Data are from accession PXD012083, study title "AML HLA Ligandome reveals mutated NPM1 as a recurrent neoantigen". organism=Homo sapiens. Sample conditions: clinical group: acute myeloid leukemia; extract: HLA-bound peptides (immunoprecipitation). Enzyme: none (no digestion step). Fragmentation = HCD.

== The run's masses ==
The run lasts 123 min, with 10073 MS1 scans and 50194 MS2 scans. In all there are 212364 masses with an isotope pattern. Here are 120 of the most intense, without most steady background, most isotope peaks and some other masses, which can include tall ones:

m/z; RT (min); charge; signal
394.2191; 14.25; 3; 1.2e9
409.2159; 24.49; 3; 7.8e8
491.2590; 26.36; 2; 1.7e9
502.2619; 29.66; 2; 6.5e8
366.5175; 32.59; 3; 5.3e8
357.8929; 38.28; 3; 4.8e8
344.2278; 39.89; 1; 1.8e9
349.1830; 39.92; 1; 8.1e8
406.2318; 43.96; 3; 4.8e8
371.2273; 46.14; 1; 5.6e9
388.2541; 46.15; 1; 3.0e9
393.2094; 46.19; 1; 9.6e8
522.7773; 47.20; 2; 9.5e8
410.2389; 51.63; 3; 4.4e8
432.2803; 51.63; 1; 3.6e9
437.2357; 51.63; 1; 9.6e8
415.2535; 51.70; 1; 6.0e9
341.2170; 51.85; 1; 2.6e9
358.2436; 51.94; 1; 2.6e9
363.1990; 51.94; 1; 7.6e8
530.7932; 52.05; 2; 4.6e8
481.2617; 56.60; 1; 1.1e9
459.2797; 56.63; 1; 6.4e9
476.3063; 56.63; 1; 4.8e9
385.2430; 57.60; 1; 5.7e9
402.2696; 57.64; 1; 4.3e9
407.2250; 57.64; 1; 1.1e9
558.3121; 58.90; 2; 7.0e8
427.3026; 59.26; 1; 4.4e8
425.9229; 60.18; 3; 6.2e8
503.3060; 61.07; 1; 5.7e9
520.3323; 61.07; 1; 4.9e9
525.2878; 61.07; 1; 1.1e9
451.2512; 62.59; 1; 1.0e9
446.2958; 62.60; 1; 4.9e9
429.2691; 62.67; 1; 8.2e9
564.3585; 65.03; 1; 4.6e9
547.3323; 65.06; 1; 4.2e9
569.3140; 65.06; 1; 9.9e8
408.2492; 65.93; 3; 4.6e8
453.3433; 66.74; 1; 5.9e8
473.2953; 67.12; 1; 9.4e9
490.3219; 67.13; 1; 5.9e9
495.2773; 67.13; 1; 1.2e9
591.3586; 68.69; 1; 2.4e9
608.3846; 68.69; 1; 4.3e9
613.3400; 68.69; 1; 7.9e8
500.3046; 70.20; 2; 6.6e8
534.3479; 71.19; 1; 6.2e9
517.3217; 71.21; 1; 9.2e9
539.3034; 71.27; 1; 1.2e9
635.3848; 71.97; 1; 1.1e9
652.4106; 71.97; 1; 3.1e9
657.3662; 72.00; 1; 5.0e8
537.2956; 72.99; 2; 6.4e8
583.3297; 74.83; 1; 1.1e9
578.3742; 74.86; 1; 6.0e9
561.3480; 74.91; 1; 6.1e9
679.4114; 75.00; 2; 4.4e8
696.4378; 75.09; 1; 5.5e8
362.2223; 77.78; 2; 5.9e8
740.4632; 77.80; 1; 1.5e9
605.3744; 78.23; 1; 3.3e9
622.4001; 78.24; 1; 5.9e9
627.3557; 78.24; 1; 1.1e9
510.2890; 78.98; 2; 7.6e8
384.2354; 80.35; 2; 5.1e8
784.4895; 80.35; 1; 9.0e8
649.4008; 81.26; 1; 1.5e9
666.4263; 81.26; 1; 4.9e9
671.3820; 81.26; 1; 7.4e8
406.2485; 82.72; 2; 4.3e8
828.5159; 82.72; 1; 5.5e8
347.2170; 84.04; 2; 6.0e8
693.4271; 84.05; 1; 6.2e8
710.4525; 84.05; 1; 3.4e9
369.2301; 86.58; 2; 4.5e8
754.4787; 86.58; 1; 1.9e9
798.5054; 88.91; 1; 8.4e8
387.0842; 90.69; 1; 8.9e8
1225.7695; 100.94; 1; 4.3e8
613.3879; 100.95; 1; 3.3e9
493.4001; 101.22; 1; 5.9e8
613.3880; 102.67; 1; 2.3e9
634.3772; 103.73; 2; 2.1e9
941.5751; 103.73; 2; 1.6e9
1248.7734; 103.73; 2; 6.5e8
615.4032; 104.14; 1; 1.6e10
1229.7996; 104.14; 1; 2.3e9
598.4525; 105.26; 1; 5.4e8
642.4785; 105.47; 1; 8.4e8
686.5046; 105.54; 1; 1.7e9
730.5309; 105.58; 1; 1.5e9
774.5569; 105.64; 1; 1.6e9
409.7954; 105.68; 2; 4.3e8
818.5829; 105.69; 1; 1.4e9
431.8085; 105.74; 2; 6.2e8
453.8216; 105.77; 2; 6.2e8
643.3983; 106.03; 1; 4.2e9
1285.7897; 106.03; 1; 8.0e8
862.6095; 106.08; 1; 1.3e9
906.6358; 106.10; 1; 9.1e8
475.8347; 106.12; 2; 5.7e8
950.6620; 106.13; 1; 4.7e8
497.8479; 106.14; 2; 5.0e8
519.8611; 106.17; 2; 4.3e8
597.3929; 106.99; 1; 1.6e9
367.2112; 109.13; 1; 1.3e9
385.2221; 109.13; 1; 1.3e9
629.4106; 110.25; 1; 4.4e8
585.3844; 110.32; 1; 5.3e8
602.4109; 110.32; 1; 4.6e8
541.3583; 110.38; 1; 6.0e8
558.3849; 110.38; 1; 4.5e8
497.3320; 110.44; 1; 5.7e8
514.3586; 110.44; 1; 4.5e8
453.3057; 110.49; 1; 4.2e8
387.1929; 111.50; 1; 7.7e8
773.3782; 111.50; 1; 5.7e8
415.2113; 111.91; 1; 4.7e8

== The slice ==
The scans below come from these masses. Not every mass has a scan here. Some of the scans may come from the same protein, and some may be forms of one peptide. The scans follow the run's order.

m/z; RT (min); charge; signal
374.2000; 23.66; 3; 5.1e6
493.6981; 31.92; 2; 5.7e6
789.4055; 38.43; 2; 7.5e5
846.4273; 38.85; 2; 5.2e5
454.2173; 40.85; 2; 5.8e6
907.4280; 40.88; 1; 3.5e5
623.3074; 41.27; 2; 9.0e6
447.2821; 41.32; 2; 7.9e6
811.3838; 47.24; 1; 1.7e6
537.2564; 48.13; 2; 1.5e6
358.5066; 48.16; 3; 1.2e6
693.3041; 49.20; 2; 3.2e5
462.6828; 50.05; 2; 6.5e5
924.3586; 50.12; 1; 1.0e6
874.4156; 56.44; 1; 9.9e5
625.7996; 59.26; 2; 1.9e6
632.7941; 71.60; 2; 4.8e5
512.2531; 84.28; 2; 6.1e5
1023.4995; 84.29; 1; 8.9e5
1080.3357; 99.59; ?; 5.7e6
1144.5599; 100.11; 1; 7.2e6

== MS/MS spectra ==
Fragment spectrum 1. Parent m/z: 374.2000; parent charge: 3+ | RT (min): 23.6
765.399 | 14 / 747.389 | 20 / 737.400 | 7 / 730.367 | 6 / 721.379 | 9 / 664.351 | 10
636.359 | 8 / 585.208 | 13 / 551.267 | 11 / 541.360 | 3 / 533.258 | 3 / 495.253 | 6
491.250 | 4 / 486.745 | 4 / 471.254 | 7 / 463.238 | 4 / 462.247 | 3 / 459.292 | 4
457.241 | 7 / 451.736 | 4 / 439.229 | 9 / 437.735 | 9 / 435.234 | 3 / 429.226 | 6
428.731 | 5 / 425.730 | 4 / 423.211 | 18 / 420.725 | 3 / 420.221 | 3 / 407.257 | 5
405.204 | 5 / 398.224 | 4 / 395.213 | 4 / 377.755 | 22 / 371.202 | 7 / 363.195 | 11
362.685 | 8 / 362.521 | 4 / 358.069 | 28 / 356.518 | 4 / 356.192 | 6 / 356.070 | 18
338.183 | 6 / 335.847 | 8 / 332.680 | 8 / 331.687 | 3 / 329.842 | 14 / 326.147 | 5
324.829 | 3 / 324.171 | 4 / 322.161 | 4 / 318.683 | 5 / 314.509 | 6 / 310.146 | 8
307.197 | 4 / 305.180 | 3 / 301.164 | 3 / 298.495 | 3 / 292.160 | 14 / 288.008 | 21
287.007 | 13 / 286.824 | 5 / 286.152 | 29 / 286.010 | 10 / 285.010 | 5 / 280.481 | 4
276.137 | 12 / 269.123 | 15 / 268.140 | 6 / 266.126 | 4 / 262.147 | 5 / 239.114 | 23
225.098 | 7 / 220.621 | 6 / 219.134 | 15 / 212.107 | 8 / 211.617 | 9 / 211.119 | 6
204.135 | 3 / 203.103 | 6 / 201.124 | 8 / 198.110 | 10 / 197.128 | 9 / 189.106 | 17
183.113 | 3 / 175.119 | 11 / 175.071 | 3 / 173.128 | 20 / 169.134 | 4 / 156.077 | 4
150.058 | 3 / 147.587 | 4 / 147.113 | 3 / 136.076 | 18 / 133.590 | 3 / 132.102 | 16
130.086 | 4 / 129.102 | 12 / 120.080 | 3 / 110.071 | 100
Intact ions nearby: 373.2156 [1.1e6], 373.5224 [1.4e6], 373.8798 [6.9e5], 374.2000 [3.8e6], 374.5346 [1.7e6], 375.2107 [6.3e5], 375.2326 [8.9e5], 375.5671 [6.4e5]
Interpretation: ERHQLTHSL (99%)
Protein: Zinc finger protein 770 (ZNF770, Q6IQ21)
Ions assigned: imm H (110.071) | b2 (286.152) | b6-H2O (747.389) | b3 (423.211) | y1 (132.102) | b2-NH3 (269.123) | y2 (219.134) | b6 (765.399) | b4^2 (276.137) | b4 (551.267) | b5 (664.351) | y4-H2O (439.229) | b3^2 (212.107) | y2-H2O (201.124) | a5 (636.359) | b5^2 (332.680) | y4 (457.241) | a6 (737.400) | y3-H2O (338.183) | b2-H2O (268.140) | y3 (356.192) | b3-H2O^2 (203.103) | b8^2 (495.253) | b3-H2O (405.204) | internal THS (326.147) | b7^2 (451.736) | a3 (395.213) | b5-NH3^2 (324.171) | b4-H2O (533.258)

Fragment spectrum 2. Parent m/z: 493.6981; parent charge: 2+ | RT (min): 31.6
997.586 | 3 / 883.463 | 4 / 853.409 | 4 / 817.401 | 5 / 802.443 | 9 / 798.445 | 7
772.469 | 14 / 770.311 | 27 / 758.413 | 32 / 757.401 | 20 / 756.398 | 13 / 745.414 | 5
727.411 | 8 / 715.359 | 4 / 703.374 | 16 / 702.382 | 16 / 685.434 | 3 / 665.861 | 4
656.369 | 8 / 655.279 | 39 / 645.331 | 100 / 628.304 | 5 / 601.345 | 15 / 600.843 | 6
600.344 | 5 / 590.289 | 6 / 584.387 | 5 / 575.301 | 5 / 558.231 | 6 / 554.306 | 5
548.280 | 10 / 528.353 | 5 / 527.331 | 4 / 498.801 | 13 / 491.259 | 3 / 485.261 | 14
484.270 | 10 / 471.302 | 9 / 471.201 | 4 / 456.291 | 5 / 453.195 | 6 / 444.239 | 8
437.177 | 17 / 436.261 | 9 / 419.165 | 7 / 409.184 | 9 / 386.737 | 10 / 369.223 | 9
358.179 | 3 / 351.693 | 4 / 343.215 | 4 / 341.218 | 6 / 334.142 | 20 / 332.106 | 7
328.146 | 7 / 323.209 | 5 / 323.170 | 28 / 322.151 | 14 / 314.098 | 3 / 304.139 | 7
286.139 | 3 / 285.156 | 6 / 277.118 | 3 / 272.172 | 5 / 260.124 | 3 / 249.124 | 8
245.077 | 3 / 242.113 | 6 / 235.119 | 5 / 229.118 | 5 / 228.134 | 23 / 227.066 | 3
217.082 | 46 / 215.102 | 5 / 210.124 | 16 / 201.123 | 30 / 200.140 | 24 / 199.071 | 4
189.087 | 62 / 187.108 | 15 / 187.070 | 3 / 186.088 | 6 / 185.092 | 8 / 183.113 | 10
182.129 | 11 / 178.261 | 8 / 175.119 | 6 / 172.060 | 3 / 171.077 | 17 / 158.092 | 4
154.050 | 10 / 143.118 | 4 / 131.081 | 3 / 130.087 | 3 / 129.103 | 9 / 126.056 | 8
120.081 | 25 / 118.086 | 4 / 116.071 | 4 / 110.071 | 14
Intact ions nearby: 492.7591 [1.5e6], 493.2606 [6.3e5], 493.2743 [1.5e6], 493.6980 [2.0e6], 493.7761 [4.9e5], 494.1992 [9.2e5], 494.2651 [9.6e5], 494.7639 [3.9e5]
Interpretation: SEDPSHPSM (99%)
Protein: Chromodomain-helicase-DNA-binding protein 4 (CHD4, Q14839)
Ions assigned: a2 (189.087) | b2 (217.082) | y6 (655.279) | y7 (770.311) | y3 (334.142) | internal DPSH (437.177) | internal PSH (322.151) | imm H (110.071) | internal SHPS (409.184) | b3 (332.106) | internal PSH-H2O (304.139) | y6^2 (328.146) | b8^2 (419.165) | y4-H2O (453.195) | y5 (558.231) | y4 (471.201) | b2-H2O (199.071) | b3-H2O (314.098)

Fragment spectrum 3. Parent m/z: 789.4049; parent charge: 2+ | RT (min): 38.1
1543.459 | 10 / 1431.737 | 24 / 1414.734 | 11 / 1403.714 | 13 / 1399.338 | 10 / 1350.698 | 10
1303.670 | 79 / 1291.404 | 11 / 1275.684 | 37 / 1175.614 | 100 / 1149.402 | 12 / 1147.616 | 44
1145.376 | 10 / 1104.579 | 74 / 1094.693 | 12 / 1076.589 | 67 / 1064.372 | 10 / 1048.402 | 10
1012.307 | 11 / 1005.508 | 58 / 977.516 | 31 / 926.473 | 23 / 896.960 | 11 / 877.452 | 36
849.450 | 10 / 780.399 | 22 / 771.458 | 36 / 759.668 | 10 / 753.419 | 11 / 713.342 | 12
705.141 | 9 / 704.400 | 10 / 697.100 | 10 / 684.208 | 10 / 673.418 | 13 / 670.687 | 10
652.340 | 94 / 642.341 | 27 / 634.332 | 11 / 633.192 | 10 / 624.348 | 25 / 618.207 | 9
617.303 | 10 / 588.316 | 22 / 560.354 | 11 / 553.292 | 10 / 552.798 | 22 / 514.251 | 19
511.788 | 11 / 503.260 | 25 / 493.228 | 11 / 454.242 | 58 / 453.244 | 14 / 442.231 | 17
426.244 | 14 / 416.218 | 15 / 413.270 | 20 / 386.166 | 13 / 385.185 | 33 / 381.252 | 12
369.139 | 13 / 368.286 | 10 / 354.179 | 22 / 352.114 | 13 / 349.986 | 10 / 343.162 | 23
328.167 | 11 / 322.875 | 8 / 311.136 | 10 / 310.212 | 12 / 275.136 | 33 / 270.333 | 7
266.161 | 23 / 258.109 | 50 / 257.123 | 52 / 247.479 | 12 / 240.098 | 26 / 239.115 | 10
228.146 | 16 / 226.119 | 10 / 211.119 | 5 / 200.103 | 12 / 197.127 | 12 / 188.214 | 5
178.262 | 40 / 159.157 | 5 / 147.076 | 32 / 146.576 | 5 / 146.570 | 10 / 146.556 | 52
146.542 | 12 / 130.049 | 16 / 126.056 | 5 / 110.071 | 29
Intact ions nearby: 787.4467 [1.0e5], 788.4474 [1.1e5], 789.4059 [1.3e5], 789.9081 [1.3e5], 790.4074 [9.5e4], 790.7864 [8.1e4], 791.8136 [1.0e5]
Interpretation: RAPEPTPQQVAQQQ (99%)
Protein: Chromodomain-helicase-DNA-binding protein 4 (CHD4, Q14839)
Ions assigned: b11 (1175.614) | b6 (652.340) | b12 (1303.670) | b10 (1104.579) | a10 (1076.589) | b9 (1005.508) | b4 (454.242) | y2-H2O (257.123) | y2-NH3 (258.109) | a11 (1147.616) | a12 (1275.684) | b8 (877.452) | y2 (275.136) | y3-H2O (385.185) | y1 (147.076) | a9 (977.516) | a6 (624.348) | b9^2 (503.260) | b13 (1431.737) | y8 (926.473) | b10^2 (552.798) | b11^2 (588.316) | precursor-H2O^2 (780.399) | internal PQQ (354.179) | y1-NH3 (130.049) | b2 (228.146) | a4 (426.244) | internal PQQV (453.244) | y3-NH3 (386.166) | y13-H2O (1403.714) | internal AQ (200.103) | b6-H2O (634.332) | internal PQ (226.119) | b2-NH3 (211.119)

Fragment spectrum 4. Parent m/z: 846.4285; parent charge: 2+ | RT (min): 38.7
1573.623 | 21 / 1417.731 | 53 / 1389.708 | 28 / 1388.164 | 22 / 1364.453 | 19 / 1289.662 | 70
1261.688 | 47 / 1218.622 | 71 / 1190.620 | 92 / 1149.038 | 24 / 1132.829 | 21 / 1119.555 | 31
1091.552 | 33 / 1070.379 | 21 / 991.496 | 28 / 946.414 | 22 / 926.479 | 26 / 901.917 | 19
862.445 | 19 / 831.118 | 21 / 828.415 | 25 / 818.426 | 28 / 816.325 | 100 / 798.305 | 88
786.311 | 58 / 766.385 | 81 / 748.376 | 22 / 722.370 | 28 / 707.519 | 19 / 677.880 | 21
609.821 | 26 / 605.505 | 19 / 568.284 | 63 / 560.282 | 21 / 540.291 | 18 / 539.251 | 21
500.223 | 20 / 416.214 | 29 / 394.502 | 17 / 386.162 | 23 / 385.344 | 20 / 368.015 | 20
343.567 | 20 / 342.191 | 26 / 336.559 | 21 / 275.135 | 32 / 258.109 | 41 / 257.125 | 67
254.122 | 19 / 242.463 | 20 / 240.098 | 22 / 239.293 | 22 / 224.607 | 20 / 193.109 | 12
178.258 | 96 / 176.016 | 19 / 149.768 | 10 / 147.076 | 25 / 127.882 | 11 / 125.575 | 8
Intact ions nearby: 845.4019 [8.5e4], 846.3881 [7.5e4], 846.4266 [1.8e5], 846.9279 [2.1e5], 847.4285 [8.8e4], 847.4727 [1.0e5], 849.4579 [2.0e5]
Relative to scan 3, the neutral mass is about 114.05 Da heavier. The peaks in common include that scan's y1, y2 and y8. Moved by the same mass: that scan's b2 to 342.191 (b3 here), b4 to 568.284 (b5 here), b6 to 766.385 (b7 here), b8 to 991.496 (b9 here), b9 to 1119.555 (b10 here).
Interpretation: NRAPEPTPQQVAQQQ (99%)
Protein: Chromodomain-helicase-DNA-binding protein 4 (CHD4, Q14839)
Ions assigned: b7 (766.385) | b11 (1218.622) | b12 (1289.662) | y2-H2O (257.125) | b5 (568.284) | b13 (1417.731) | y2-NH3 (258.109) | y2 (275.135) | b10 (1119.555) | b9 (991.496) | b11^2 (609.821) | y8 (926.479) | b3 (342.191) | y1 (147.076) | b7-H2O (748.376) | b10^2 (560.282) | b2-NH3 (254.122) | a5 (540.291)

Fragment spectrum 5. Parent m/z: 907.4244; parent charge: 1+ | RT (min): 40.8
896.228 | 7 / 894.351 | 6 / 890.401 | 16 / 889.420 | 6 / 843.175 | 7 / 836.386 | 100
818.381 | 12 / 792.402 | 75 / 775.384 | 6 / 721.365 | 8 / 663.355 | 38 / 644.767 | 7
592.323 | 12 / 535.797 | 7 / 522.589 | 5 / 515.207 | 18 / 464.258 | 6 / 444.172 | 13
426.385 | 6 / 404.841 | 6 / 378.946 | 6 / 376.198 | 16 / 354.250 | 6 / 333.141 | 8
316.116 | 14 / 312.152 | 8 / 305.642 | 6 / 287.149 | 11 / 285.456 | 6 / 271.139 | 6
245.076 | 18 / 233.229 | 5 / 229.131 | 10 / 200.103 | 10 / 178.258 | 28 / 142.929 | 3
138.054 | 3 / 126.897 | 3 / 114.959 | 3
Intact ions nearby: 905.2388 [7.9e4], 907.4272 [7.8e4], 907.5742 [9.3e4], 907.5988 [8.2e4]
Interpretation: DEAQAFRA (99%)
Protein: Actin nucleation-promoting factor WAS (WAS, P42768)
Ions assigned: y7 (792.402) | y6 (663.355) | b2 (245.076) | b5 (515.207) | precursor-NH3 (890.401) | b3 (316.116) | b4 (444.172) | b7 (818.381) | y5 (592.323) | internal AQ (200.103) | y4 (464.258) | precursor-H2O (889.420) | internal AQA (271.139) | y7-NH3 (775.384)

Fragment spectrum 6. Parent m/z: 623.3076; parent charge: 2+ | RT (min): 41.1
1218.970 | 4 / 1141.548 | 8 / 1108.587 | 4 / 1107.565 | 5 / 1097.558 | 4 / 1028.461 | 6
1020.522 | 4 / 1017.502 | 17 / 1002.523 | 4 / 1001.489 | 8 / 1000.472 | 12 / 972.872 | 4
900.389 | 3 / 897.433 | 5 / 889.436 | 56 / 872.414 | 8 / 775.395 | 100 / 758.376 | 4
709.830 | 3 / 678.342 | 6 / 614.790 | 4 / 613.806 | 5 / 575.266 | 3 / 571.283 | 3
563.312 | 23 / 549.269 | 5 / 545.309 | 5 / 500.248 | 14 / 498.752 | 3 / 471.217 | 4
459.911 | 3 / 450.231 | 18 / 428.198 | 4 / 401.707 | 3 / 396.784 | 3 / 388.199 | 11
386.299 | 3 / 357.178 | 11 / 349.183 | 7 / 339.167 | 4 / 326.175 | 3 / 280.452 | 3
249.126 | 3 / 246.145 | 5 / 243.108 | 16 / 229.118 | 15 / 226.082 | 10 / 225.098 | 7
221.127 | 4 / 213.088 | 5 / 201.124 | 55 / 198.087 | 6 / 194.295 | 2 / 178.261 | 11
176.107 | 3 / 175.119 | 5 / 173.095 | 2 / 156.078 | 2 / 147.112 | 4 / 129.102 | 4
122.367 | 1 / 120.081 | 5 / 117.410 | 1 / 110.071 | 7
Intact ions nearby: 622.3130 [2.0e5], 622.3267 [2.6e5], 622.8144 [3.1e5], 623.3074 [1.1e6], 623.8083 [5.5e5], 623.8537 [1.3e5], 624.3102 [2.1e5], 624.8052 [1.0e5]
Interpretation: DIQNPDITSSR (99%)
Protein: Actin nucleation-promoting factor WAS (WAS, P42768)
Ions assigned: y7 (775.395) | y8 (889.436) | a2 (201.124) | y5 (563.312) | y4 (450.231) | y9 (1017.502) | internal QN (243.108) | b2 (229.118) | y9-H2O^2 (500.248) | y9-NH3 (1000.472) | y7^2 (388.199) | b3 (357.178) | y8-NH3 (872.414) | y3 (349.183) | y6 (678.342) | y5-H2O (545.309) | b8 (897.433) | internal PD (213.088) | y1 (175.119) | precursor-NH3^2 (614.790) | b4 (471.217) | b3-H2O (339.167) | y7-NH3 (758.376)

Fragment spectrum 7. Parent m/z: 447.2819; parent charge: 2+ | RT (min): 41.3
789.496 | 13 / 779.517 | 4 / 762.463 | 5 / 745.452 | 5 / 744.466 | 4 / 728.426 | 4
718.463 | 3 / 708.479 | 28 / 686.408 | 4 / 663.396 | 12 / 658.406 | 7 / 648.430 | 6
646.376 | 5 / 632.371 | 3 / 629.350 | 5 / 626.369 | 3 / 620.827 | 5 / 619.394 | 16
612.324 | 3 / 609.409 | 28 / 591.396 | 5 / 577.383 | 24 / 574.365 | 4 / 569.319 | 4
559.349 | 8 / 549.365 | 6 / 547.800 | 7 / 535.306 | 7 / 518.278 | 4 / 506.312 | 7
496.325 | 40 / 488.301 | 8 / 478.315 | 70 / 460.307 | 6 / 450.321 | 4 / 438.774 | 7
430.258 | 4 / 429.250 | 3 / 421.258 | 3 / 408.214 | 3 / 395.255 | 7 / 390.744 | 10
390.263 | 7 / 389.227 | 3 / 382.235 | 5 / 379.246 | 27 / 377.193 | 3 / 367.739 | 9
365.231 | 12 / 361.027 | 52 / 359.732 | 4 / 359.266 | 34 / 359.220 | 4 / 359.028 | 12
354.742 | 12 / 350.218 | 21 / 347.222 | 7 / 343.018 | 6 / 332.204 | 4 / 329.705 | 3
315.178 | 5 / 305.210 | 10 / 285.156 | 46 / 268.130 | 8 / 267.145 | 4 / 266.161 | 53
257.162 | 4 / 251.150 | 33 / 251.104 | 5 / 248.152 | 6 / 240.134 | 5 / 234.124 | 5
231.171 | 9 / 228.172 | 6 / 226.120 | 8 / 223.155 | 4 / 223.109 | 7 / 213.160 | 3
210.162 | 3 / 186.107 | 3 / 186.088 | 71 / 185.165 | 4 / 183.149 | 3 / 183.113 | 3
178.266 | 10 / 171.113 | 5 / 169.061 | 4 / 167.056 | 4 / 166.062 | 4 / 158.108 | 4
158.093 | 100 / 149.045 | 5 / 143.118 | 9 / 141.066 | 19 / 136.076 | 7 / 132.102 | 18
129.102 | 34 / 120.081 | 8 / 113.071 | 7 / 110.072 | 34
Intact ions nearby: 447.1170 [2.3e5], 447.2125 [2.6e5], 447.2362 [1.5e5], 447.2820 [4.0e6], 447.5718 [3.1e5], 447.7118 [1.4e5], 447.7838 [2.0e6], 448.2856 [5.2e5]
Interpretation: NAVLHKVL (99%)
Protein: Chromodomain-helicase-DNA-binding protein 4 (CHD4, Q14839) (or a close relative)
Ions assigned: a2 (158.093) | b2 (186.088) | y4-H2O (478.315) | internal HK (266.161) | b3 (285.156) | y4 (496.325) | y3 (359.266) | imm H (110.072) | internal LH (251.150) | y5 (609.409) | y6 (708.479) | internal LHK (379.246) | internal VLH (350.218) | y1 (132.102) | internal HKV (365.231) | b6 (663.396) | y6^2 (354.742) | y5^2 (305.210) | y2 (231.171) | internal AV-CO (143.118) | b3-NH3 (268.130) | b5 (535.306) | precursor-NH3^2 (438.774) | y7^2 (390.263) | internal KV (228.172) | internal AV (171.113) | b7 (762.463) | b6-NH3 (646.376) | y7 (779.517) | a3 (257.162) | b6^2 (332.204) | b3-H2O (267.145) | internal LH-CO (223.155) | b5-NH3 (518.278) | b2-NH3 (169.061) | internal AVLH (421.258) | y2-H2O (213.160)

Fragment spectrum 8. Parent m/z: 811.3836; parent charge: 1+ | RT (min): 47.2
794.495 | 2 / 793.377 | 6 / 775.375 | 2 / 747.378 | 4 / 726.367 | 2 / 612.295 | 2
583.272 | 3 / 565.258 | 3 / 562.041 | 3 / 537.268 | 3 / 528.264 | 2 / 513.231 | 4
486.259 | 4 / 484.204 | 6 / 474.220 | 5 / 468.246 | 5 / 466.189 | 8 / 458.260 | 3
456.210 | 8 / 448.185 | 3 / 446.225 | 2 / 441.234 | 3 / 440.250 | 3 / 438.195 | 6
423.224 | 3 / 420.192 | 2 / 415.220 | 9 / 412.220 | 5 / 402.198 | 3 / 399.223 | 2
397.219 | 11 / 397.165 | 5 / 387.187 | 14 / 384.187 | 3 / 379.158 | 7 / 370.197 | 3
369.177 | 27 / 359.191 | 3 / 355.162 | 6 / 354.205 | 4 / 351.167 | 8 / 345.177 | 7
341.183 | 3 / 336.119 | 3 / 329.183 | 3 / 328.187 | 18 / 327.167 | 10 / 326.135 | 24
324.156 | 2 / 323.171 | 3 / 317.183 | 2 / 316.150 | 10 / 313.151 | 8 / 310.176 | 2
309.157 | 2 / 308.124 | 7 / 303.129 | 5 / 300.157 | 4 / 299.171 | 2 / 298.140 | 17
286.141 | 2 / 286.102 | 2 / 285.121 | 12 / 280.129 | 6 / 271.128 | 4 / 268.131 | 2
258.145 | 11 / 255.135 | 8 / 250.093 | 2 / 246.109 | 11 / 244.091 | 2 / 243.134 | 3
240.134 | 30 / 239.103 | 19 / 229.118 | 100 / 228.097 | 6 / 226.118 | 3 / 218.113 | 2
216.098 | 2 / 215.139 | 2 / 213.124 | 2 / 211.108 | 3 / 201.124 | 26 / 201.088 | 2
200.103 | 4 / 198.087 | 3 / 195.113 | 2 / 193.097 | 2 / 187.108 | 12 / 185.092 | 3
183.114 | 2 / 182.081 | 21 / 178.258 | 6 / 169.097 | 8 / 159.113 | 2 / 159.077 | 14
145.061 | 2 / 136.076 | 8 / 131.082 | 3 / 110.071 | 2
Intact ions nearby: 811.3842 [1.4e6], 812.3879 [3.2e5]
Interpretation: VEVSASGY (99%)
Protein: Serine/threonine-protein kinase RIO2 (RIOK2, Q9BVS4)
Ions assigned: b2 (229.118) | internal VSA-H2O (240.134) | a2 (201.124) | y3 (326.135) | y1 (182.081) | y2 (239.103) | b3 (328.187) | internal EVS-H2O (298.140) | internal EVSA (387.187) | internal VSA (258.145) | internal SAS (246.109) | internal EVS (316.150) | b4 (415.220) | y5-H2O (466.189) | imm Y (136.076) | y4-H2O (379.158) | y3-H2O (308.124) | internal VSAS (345.177) | precursor-H2O (793.377) | internal SAS-H2O (228.097) | y5 (484.204) | internal SASG (303.129) | b5-H2O (468.246) | b5 (486.259) | internal ASG-H2O (198.087) | y6-H2O (565.258) | y6 (583.272) | a5 (458.260) | b7-H2O (612.295) | internal ASG (216.098)

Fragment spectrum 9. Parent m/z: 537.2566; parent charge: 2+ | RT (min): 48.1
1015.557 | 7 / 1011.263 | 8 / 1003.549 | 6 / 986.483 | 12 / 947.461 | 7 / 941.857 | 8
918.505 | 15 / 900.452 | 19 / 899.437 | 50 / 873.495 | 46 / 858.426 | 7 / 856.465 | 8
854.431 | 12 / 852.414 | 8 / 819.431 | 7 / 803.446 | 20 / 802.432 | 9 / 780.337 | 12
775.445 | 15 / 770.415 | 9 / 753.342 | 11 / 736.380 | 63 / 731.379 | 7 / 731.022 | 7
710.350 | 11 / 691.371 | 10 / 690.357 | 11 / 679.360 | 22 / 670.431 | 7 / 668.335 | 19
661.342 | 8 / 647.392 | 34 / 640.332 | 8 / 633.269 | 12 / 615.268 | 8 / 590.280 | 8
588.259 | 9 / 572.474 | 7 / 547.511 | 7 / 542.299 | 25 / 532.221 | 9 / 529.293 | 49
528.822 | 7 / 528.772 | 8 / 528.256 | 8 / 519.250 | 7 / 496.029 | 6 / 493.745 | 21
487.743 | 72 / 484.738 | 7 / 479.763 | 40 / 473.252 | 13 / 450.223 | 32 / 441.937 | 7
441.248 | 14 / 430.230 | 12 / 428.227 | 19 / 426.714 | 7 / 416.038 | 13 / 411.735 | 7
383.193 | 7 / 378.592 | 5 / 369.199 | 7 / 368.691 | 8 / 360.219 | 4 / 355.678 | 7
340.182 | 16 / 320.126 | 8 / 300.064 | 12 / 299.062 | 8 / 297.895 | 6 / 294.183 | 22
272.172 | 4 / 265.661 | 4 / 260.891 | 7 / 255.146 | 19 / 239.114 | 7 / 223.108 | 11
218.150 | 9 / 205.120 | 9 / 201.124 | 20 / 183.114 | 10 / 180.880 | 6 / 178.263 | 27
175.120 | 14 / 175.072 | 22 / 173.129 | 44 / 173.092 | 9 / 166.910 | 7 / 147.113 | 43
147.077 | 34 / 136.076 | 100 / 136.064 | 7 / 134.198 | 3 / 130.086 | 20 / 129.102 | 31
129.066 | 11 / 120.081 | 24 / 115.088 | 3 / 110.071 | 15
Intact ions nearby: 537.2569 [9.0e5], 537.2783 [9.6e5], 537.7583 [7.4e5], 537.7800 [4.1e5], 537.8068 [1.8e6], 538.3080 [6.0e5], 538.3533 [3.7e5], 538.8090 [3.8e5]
Interpretation: SSYGHTFFK (99%)
Protein: Puratrophin-1 (PLEKHG4, Q58EX7)
Ions assigned: imm Y (136.076) | y6 (736.380) | y7 (899.437) | y1 (147.113) | a2 (147.077) | y7^2 (450.223) | y1-H2O (129.102) | y4 (542.299) | imm F (120.081) | y5 (679.360) | y2 (294.183) | b2 (175.072) | y8^2 (493.745) | y1-NH3 (130.086) | y5^2 (340.182) | imm H (110.071) | y3 (441.248) | b7 (780.337) | y8 (986.483) | b6 (633.269) | b5 (532.221) | b3-H2O (320.126) | precursor-H2O^2 (528.256) | y6^2 (368.691) | y5-H2O (661.342) | y8-H2O^2 (484.738)

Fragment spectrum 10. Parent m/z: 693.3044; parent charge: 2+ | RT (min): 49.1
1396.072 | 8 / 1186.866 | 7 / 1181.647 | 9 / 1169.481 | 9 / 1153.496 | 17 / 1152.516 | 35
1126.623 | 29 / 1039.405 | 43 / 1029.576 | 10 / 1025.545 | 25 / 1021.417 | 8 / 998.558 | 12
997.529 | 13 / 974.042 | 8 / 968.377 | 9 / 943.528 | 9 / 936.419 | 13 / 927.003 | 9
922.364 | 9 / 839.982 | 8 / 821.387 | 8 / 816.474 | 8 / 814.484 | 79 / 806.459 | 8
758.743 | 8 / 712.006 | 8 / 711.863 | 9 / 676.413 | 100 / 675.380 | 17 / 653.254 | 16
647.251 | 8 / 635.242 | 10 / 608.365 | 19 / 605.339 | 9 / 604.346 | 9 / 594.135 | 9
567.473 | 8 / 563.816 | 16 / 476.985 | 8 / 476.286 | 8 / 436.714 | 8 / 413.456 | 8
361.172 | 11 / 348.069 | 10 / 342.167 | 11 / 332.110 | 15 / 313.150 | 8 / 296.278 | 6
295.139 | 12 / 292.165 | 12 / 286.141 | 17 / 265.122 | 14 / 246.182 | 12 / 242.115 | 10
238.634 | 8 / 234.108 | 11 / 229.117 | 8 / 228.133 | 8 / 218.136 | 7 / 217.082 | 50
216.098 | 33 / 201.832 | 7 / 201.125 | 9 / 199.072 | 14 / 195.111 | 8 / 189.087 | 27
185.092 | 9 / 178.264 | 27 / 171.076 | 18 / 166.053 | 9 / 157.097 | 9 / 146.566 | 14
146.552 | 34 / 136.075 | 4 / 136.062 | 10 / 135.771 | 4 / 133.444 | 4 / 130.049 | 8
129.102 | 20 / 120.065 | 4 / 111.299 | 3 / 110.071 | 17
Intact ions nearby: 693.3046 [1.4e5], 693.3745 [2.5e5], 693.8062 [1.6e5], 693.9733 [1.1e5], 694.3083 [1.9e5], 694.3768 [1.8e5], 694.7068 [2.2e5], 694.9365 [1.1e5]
Interpretation: SEDPSHPSMALNT (99%)
Protein: Chromodomain-helicase-DNA-binding protein 4 (CHD4, Q14839)
Ions assigned: b2 (217.082) | b10 (1039.405) | b11 (1152.516) | y2-H2O (216.098) | a2 (189.087) | imm H (110.071) | b6 (653.254) | b3 (332.110) | b2-H2O (199.072) | y2 (234.108) | b6-H2O (635.242) | b9 (968.377) | b10-H2O (1021.417) | y1 (120.065)

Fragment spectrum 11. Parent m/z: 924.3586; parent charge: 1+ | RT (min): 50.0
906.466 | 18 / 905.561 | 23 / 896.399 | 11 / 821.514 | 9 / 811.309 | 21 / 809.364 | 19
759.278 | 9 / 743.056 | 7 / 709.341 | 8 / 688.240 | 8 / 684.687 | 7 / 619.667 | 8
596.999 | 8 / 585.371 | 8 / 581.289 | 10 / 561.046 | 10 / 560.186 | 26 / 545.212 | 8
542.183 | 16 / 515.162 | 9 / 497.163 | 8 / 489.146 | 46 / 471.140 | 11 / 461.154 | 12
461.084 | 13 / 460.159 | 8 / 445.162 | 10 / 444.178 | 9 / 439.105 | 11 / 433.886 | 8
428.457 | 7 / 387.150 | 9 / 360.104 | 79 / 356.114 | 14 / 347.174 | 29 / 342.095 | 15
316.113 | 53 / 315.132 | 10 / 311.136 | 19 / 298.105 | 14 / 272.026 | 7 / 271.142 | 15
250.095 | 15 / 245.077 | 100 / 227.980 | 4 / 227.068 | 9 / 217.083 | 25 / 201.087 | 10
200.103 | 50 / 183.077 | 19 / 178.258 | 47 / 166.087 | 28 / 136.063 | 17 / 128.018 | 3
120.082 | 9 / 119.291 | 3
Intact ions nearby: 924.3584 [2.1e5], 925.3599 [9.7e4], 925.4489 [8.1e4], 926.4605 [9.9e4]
Interpretation: DEDEAQAF (99%)
Protein: Actin nucleation-promoting factor WAS (WAS, P42768)
Ions assigned: b2 (245.077) | b3 (360.104) | internal DEA (316.113) | b4 (489.146) | y3-H2O (347.174) | y1 (166.087) | b5 (560.186) | a2 (217.083) | internal AQA (271.142) | internal DEA-H2O (298.105) | a4 (461.154) | b4-H2O (471.140) | b7 (759.278) | imm F (120.082) | b6 (688.240)

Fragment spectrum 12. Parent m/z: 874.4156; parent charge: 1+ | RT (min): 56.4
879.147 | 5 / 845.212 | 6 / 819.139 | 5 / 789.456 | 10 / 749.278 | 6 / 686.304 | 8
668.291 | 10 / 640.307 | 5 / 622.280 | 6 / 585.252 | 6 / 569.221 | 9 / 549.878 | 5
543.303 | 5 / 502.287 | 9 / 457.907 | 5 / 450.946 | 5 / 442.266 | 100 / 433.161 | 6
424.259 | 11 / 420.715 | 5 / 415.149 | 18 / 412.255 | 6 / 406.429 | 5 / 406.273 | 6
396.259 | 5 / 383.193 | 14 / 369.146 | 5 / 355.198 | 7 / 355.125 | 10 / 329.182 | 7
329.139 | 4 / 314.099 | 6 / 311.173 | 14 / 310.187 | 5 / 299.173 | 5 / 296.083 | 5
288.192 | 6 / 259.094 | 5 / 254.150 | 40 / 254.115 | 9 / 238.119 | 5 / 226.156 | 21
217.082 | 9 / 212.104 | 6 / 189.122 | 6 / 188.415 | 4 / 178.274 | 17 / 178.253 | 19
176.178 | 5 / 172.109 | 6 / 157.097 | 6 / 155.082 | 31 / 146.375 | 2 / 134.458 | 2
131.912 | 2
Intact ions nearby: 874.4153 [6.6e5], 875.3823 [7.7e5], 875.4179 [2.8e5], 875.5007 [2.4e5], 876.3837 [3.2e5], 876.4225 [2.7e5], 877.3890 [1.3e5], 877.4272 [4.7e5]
Interpretation: ESDTPGVGL (98%)
Protein: Puratrophin-1 (PLEKHG4, Q58EX7)
Ions assigned: y5 (442.266) | internal PGV (254.150) | b4-H2O (415.149) | internal PGVG (311.173) | b7-H2O (668.291) | b2 (217.082) | b6-H2O (569.221) | b7 (686.304) | internal TPGV (355.198) | y2 (189.122) | y3 (288.192) | b4 (433.161)

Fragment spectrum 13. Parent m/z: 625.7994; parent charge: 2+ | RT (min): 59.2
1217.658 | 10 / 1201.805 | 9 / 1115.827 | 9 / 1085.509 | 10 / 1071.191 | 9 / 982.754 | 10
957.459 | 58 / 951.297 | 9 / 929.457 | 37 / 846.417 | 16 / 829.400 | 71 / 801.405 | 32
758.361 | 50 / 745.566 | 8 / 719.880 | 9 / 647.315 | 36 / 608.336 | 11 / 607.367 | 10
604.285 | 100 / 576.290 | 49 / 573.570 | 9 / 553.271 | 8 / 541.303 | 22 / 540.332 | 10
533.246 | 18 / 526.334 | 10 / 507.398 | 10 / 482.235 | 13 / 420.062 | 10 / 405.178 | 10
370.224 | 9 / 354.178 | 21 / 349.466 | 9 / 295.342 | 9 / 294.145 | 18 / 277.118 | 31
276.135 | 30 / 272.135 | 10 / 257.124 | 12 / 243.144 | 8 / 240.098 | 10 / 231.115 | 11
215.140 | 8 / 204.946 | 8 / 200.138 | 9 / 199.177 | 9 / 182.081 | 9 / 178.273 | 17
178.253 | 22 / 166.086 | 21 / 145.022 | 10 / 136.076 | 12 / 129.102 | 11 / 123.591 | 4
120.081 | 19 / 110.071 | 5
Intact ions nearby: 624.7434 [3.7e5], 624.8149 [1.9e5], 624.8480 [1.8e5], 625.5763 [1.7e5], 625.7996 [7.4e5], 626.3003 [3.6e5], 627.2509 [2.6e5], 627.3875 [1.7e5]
Interpretation: DRFNAPGAQQF (99%)
Protein: Chromodomain-helicase-DNA-binding protein 4 (CHD4, Q14839) (or a close relative)
Ions assigned: b5 (604.285) | b8 (829.400) | b9 (957.459) | b7 (758.361) | a5 (576.290) | a9 (929.457) | y6 (647.315) | a8 (801.405) | y2-NH3 (277.118) | y2-H2O (276.135) | internal PGAQ (354.178) | y1 (166.086) | imm F (120.081) | b4 (533.246) | y2 (294.145) | internal PGAQQ (482.235) | internal QQ (257.124) | b2 (272.135) | y3-NH3 (405.178) | b10 (1085.509)

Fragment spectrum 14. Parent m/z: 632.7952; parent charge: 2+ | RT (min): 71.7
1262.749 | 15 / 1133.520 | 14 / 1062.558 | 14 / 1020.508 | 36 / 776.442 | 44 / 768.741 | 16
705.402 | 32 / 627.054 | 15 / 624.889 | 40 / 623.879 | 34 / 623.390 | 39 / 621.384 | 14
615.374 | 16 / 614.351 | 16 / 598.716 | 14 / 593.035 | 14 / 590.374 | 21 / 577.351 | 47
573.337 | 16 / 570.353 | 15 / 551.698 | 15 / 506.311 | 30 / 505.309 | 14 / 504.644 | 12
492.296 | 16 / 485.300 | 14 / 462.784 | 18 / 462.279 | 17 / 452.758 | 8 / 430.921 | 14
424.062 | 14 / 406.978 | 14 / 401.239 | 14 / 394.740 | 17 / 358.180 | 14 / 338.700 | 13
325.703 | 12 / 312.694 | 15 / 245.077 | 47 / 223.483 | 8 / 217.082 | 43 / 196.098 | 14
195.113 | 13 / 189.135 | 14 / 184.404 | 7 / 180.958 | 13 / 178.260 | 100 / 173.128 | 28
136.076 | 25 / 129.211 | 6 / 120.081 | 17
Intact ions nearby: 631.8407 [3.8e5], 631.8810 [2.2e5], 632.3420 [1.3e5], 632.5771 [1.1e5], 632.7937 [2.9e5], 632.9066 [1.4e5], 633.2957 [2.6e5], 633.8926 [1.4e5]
Interpretation: DEDEAQAFRAL (95%)
Protein: Actin nucleation-promoting factor WAS (WAS, P42768)
Ions assigned: y5 (577.351) | b2 (245.077) | y7 (776.442) | a2 (217.082) | y9 (1020.508) | y6 (705.402) | y4 (506.311) | imm F (120.081)

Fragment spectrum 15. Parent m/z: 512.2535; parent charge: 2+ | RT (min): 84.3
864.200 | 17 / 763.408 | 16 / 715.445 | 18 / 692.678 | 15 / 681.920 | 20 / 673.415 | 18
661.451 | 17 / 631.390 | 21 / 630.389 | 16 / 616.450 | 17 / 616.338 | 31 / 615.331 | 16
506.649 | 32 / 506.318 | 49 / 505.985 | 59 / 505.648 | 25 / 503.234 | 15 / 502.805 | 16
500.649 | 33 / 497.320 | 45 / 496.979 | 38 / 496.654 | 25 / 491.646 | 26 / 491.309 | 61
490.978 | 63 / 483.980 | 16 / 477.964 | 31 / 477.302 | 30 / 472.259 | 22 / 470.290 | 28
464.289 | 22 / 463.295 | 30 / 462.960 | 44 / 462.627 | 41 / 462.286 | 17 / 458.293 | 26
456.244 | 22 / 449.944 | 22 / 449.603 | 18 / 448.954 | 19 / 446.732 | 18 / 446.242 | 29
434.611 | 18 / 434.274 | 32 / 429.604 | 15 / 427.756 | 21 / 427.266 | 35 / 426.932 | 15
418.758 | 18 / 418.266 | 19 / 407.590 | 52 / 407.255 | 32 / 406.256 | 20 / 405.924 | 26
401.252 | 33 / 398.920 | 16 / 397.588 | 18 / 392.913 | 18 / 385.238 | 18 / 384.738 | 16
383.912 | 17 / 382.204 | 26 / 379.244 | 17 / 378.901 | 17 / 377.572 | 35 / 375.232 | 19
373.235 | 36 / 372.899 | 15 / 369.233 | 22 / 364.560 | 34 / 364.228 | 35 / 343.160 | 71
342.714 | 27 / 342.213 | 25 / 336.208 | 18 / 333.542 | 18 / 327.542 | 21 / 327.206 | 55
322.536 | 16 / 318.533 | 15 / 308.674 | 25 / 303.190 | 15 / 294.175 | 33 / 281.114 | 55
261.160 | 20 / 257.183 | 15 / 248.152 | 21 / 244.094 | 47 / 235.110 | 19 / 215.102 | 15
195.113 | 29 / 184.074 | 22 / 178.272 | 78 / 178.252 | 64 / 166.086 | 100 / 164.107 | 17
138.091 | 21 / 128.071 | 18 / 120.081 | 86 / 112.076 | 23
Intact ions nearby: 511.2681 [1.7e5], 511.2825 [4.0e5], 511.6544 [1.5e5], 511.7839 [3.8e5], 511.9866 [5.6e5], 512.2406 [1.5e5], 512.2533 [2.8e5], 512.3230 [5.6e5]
Interpretation: NEVLSTVDF (90%)
Protein: tRNA-dihydrouridine(20) synthase [NAD(P)+]-like (DUS2, Q9NX74)
Ions assigned: y1 (166.086) | imm F (120.081) | b3 (343.160) | y2 (281.114) | b2 (244.094) | b4 (456.244)

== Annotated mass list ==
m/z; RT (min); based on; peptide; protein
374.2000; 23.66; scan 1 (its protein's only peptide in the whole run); ERHQLTHSL; ZNF770 (rests on one peptide)
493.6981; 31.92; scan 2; SEDPSHPSM; CHD4
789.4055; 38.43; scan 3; RAPEPTPQQVAQQQ; CHD4
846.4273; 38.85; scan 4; NRAPEPTPQQVAQQQ; CHD4
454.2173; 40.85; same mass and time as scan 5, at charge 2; DEAQAFRA; WAS
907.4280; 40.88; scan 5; DEAQAFRA; WAS
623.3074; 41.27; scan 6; DIQNPDITSSR; WAS
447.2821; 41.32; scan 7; NAVLHKVL; CHD4 (or a close relative)
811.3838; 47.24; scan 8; VEVSASGY; RIOK2
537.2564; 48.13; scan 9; SSYGHTFFK; PLEKHG4
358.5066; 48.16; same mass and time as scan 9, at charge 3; SSYGHTFFK; PLEKHG4
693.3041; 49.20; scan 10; SEDPSHPSMALNT; CHD4
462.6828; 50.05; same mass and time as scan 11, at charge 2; DEDEAQAF; WAS
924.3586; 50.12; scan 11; DEDEAQAF; WAS
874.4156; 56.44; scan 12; ESDTPGVGL; PLEKHG4
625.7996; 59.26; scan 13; DRFNAPGAQQF; CHD4 (or a close relative)
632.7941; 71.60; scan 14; DEDEAQAFRAL; WAS
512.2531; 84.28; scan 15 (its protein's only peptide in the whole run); NEVLSTVDF; DUS2 (rests on one peptide)
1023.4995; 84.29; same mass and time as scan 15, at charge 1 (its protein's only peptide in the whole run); NEVLSTVDF; DUS2 (rests on one peptide)
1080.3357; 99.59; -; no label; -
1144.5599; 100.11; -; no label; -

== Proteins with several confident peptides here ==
- Scans 2, 3, 4, 7, 10 and 13: 6 peptides of Chromodomain-helicase-DNA-binding protein 4 (CHD4, Q14839). These scans cover residues 1110-1120, 1808-1820, 1847-1854 and 1898-1912 of its 1912 residues. 2 of the peptides could also come from a close relative.
- Scans 5, 6, 11 and 14: 4 peptides of Actin nucleation-promoting factor WAS (WAS, P42768). These scans cover residues 130-140 and 201-211 of its 502 residues.
- Scans 9 and 12: 2 peptides of Puratrophin-1 (PLEKHG4, Q58EX7). These scans cover residues 119-127 and 836-844 of its 1191 residues.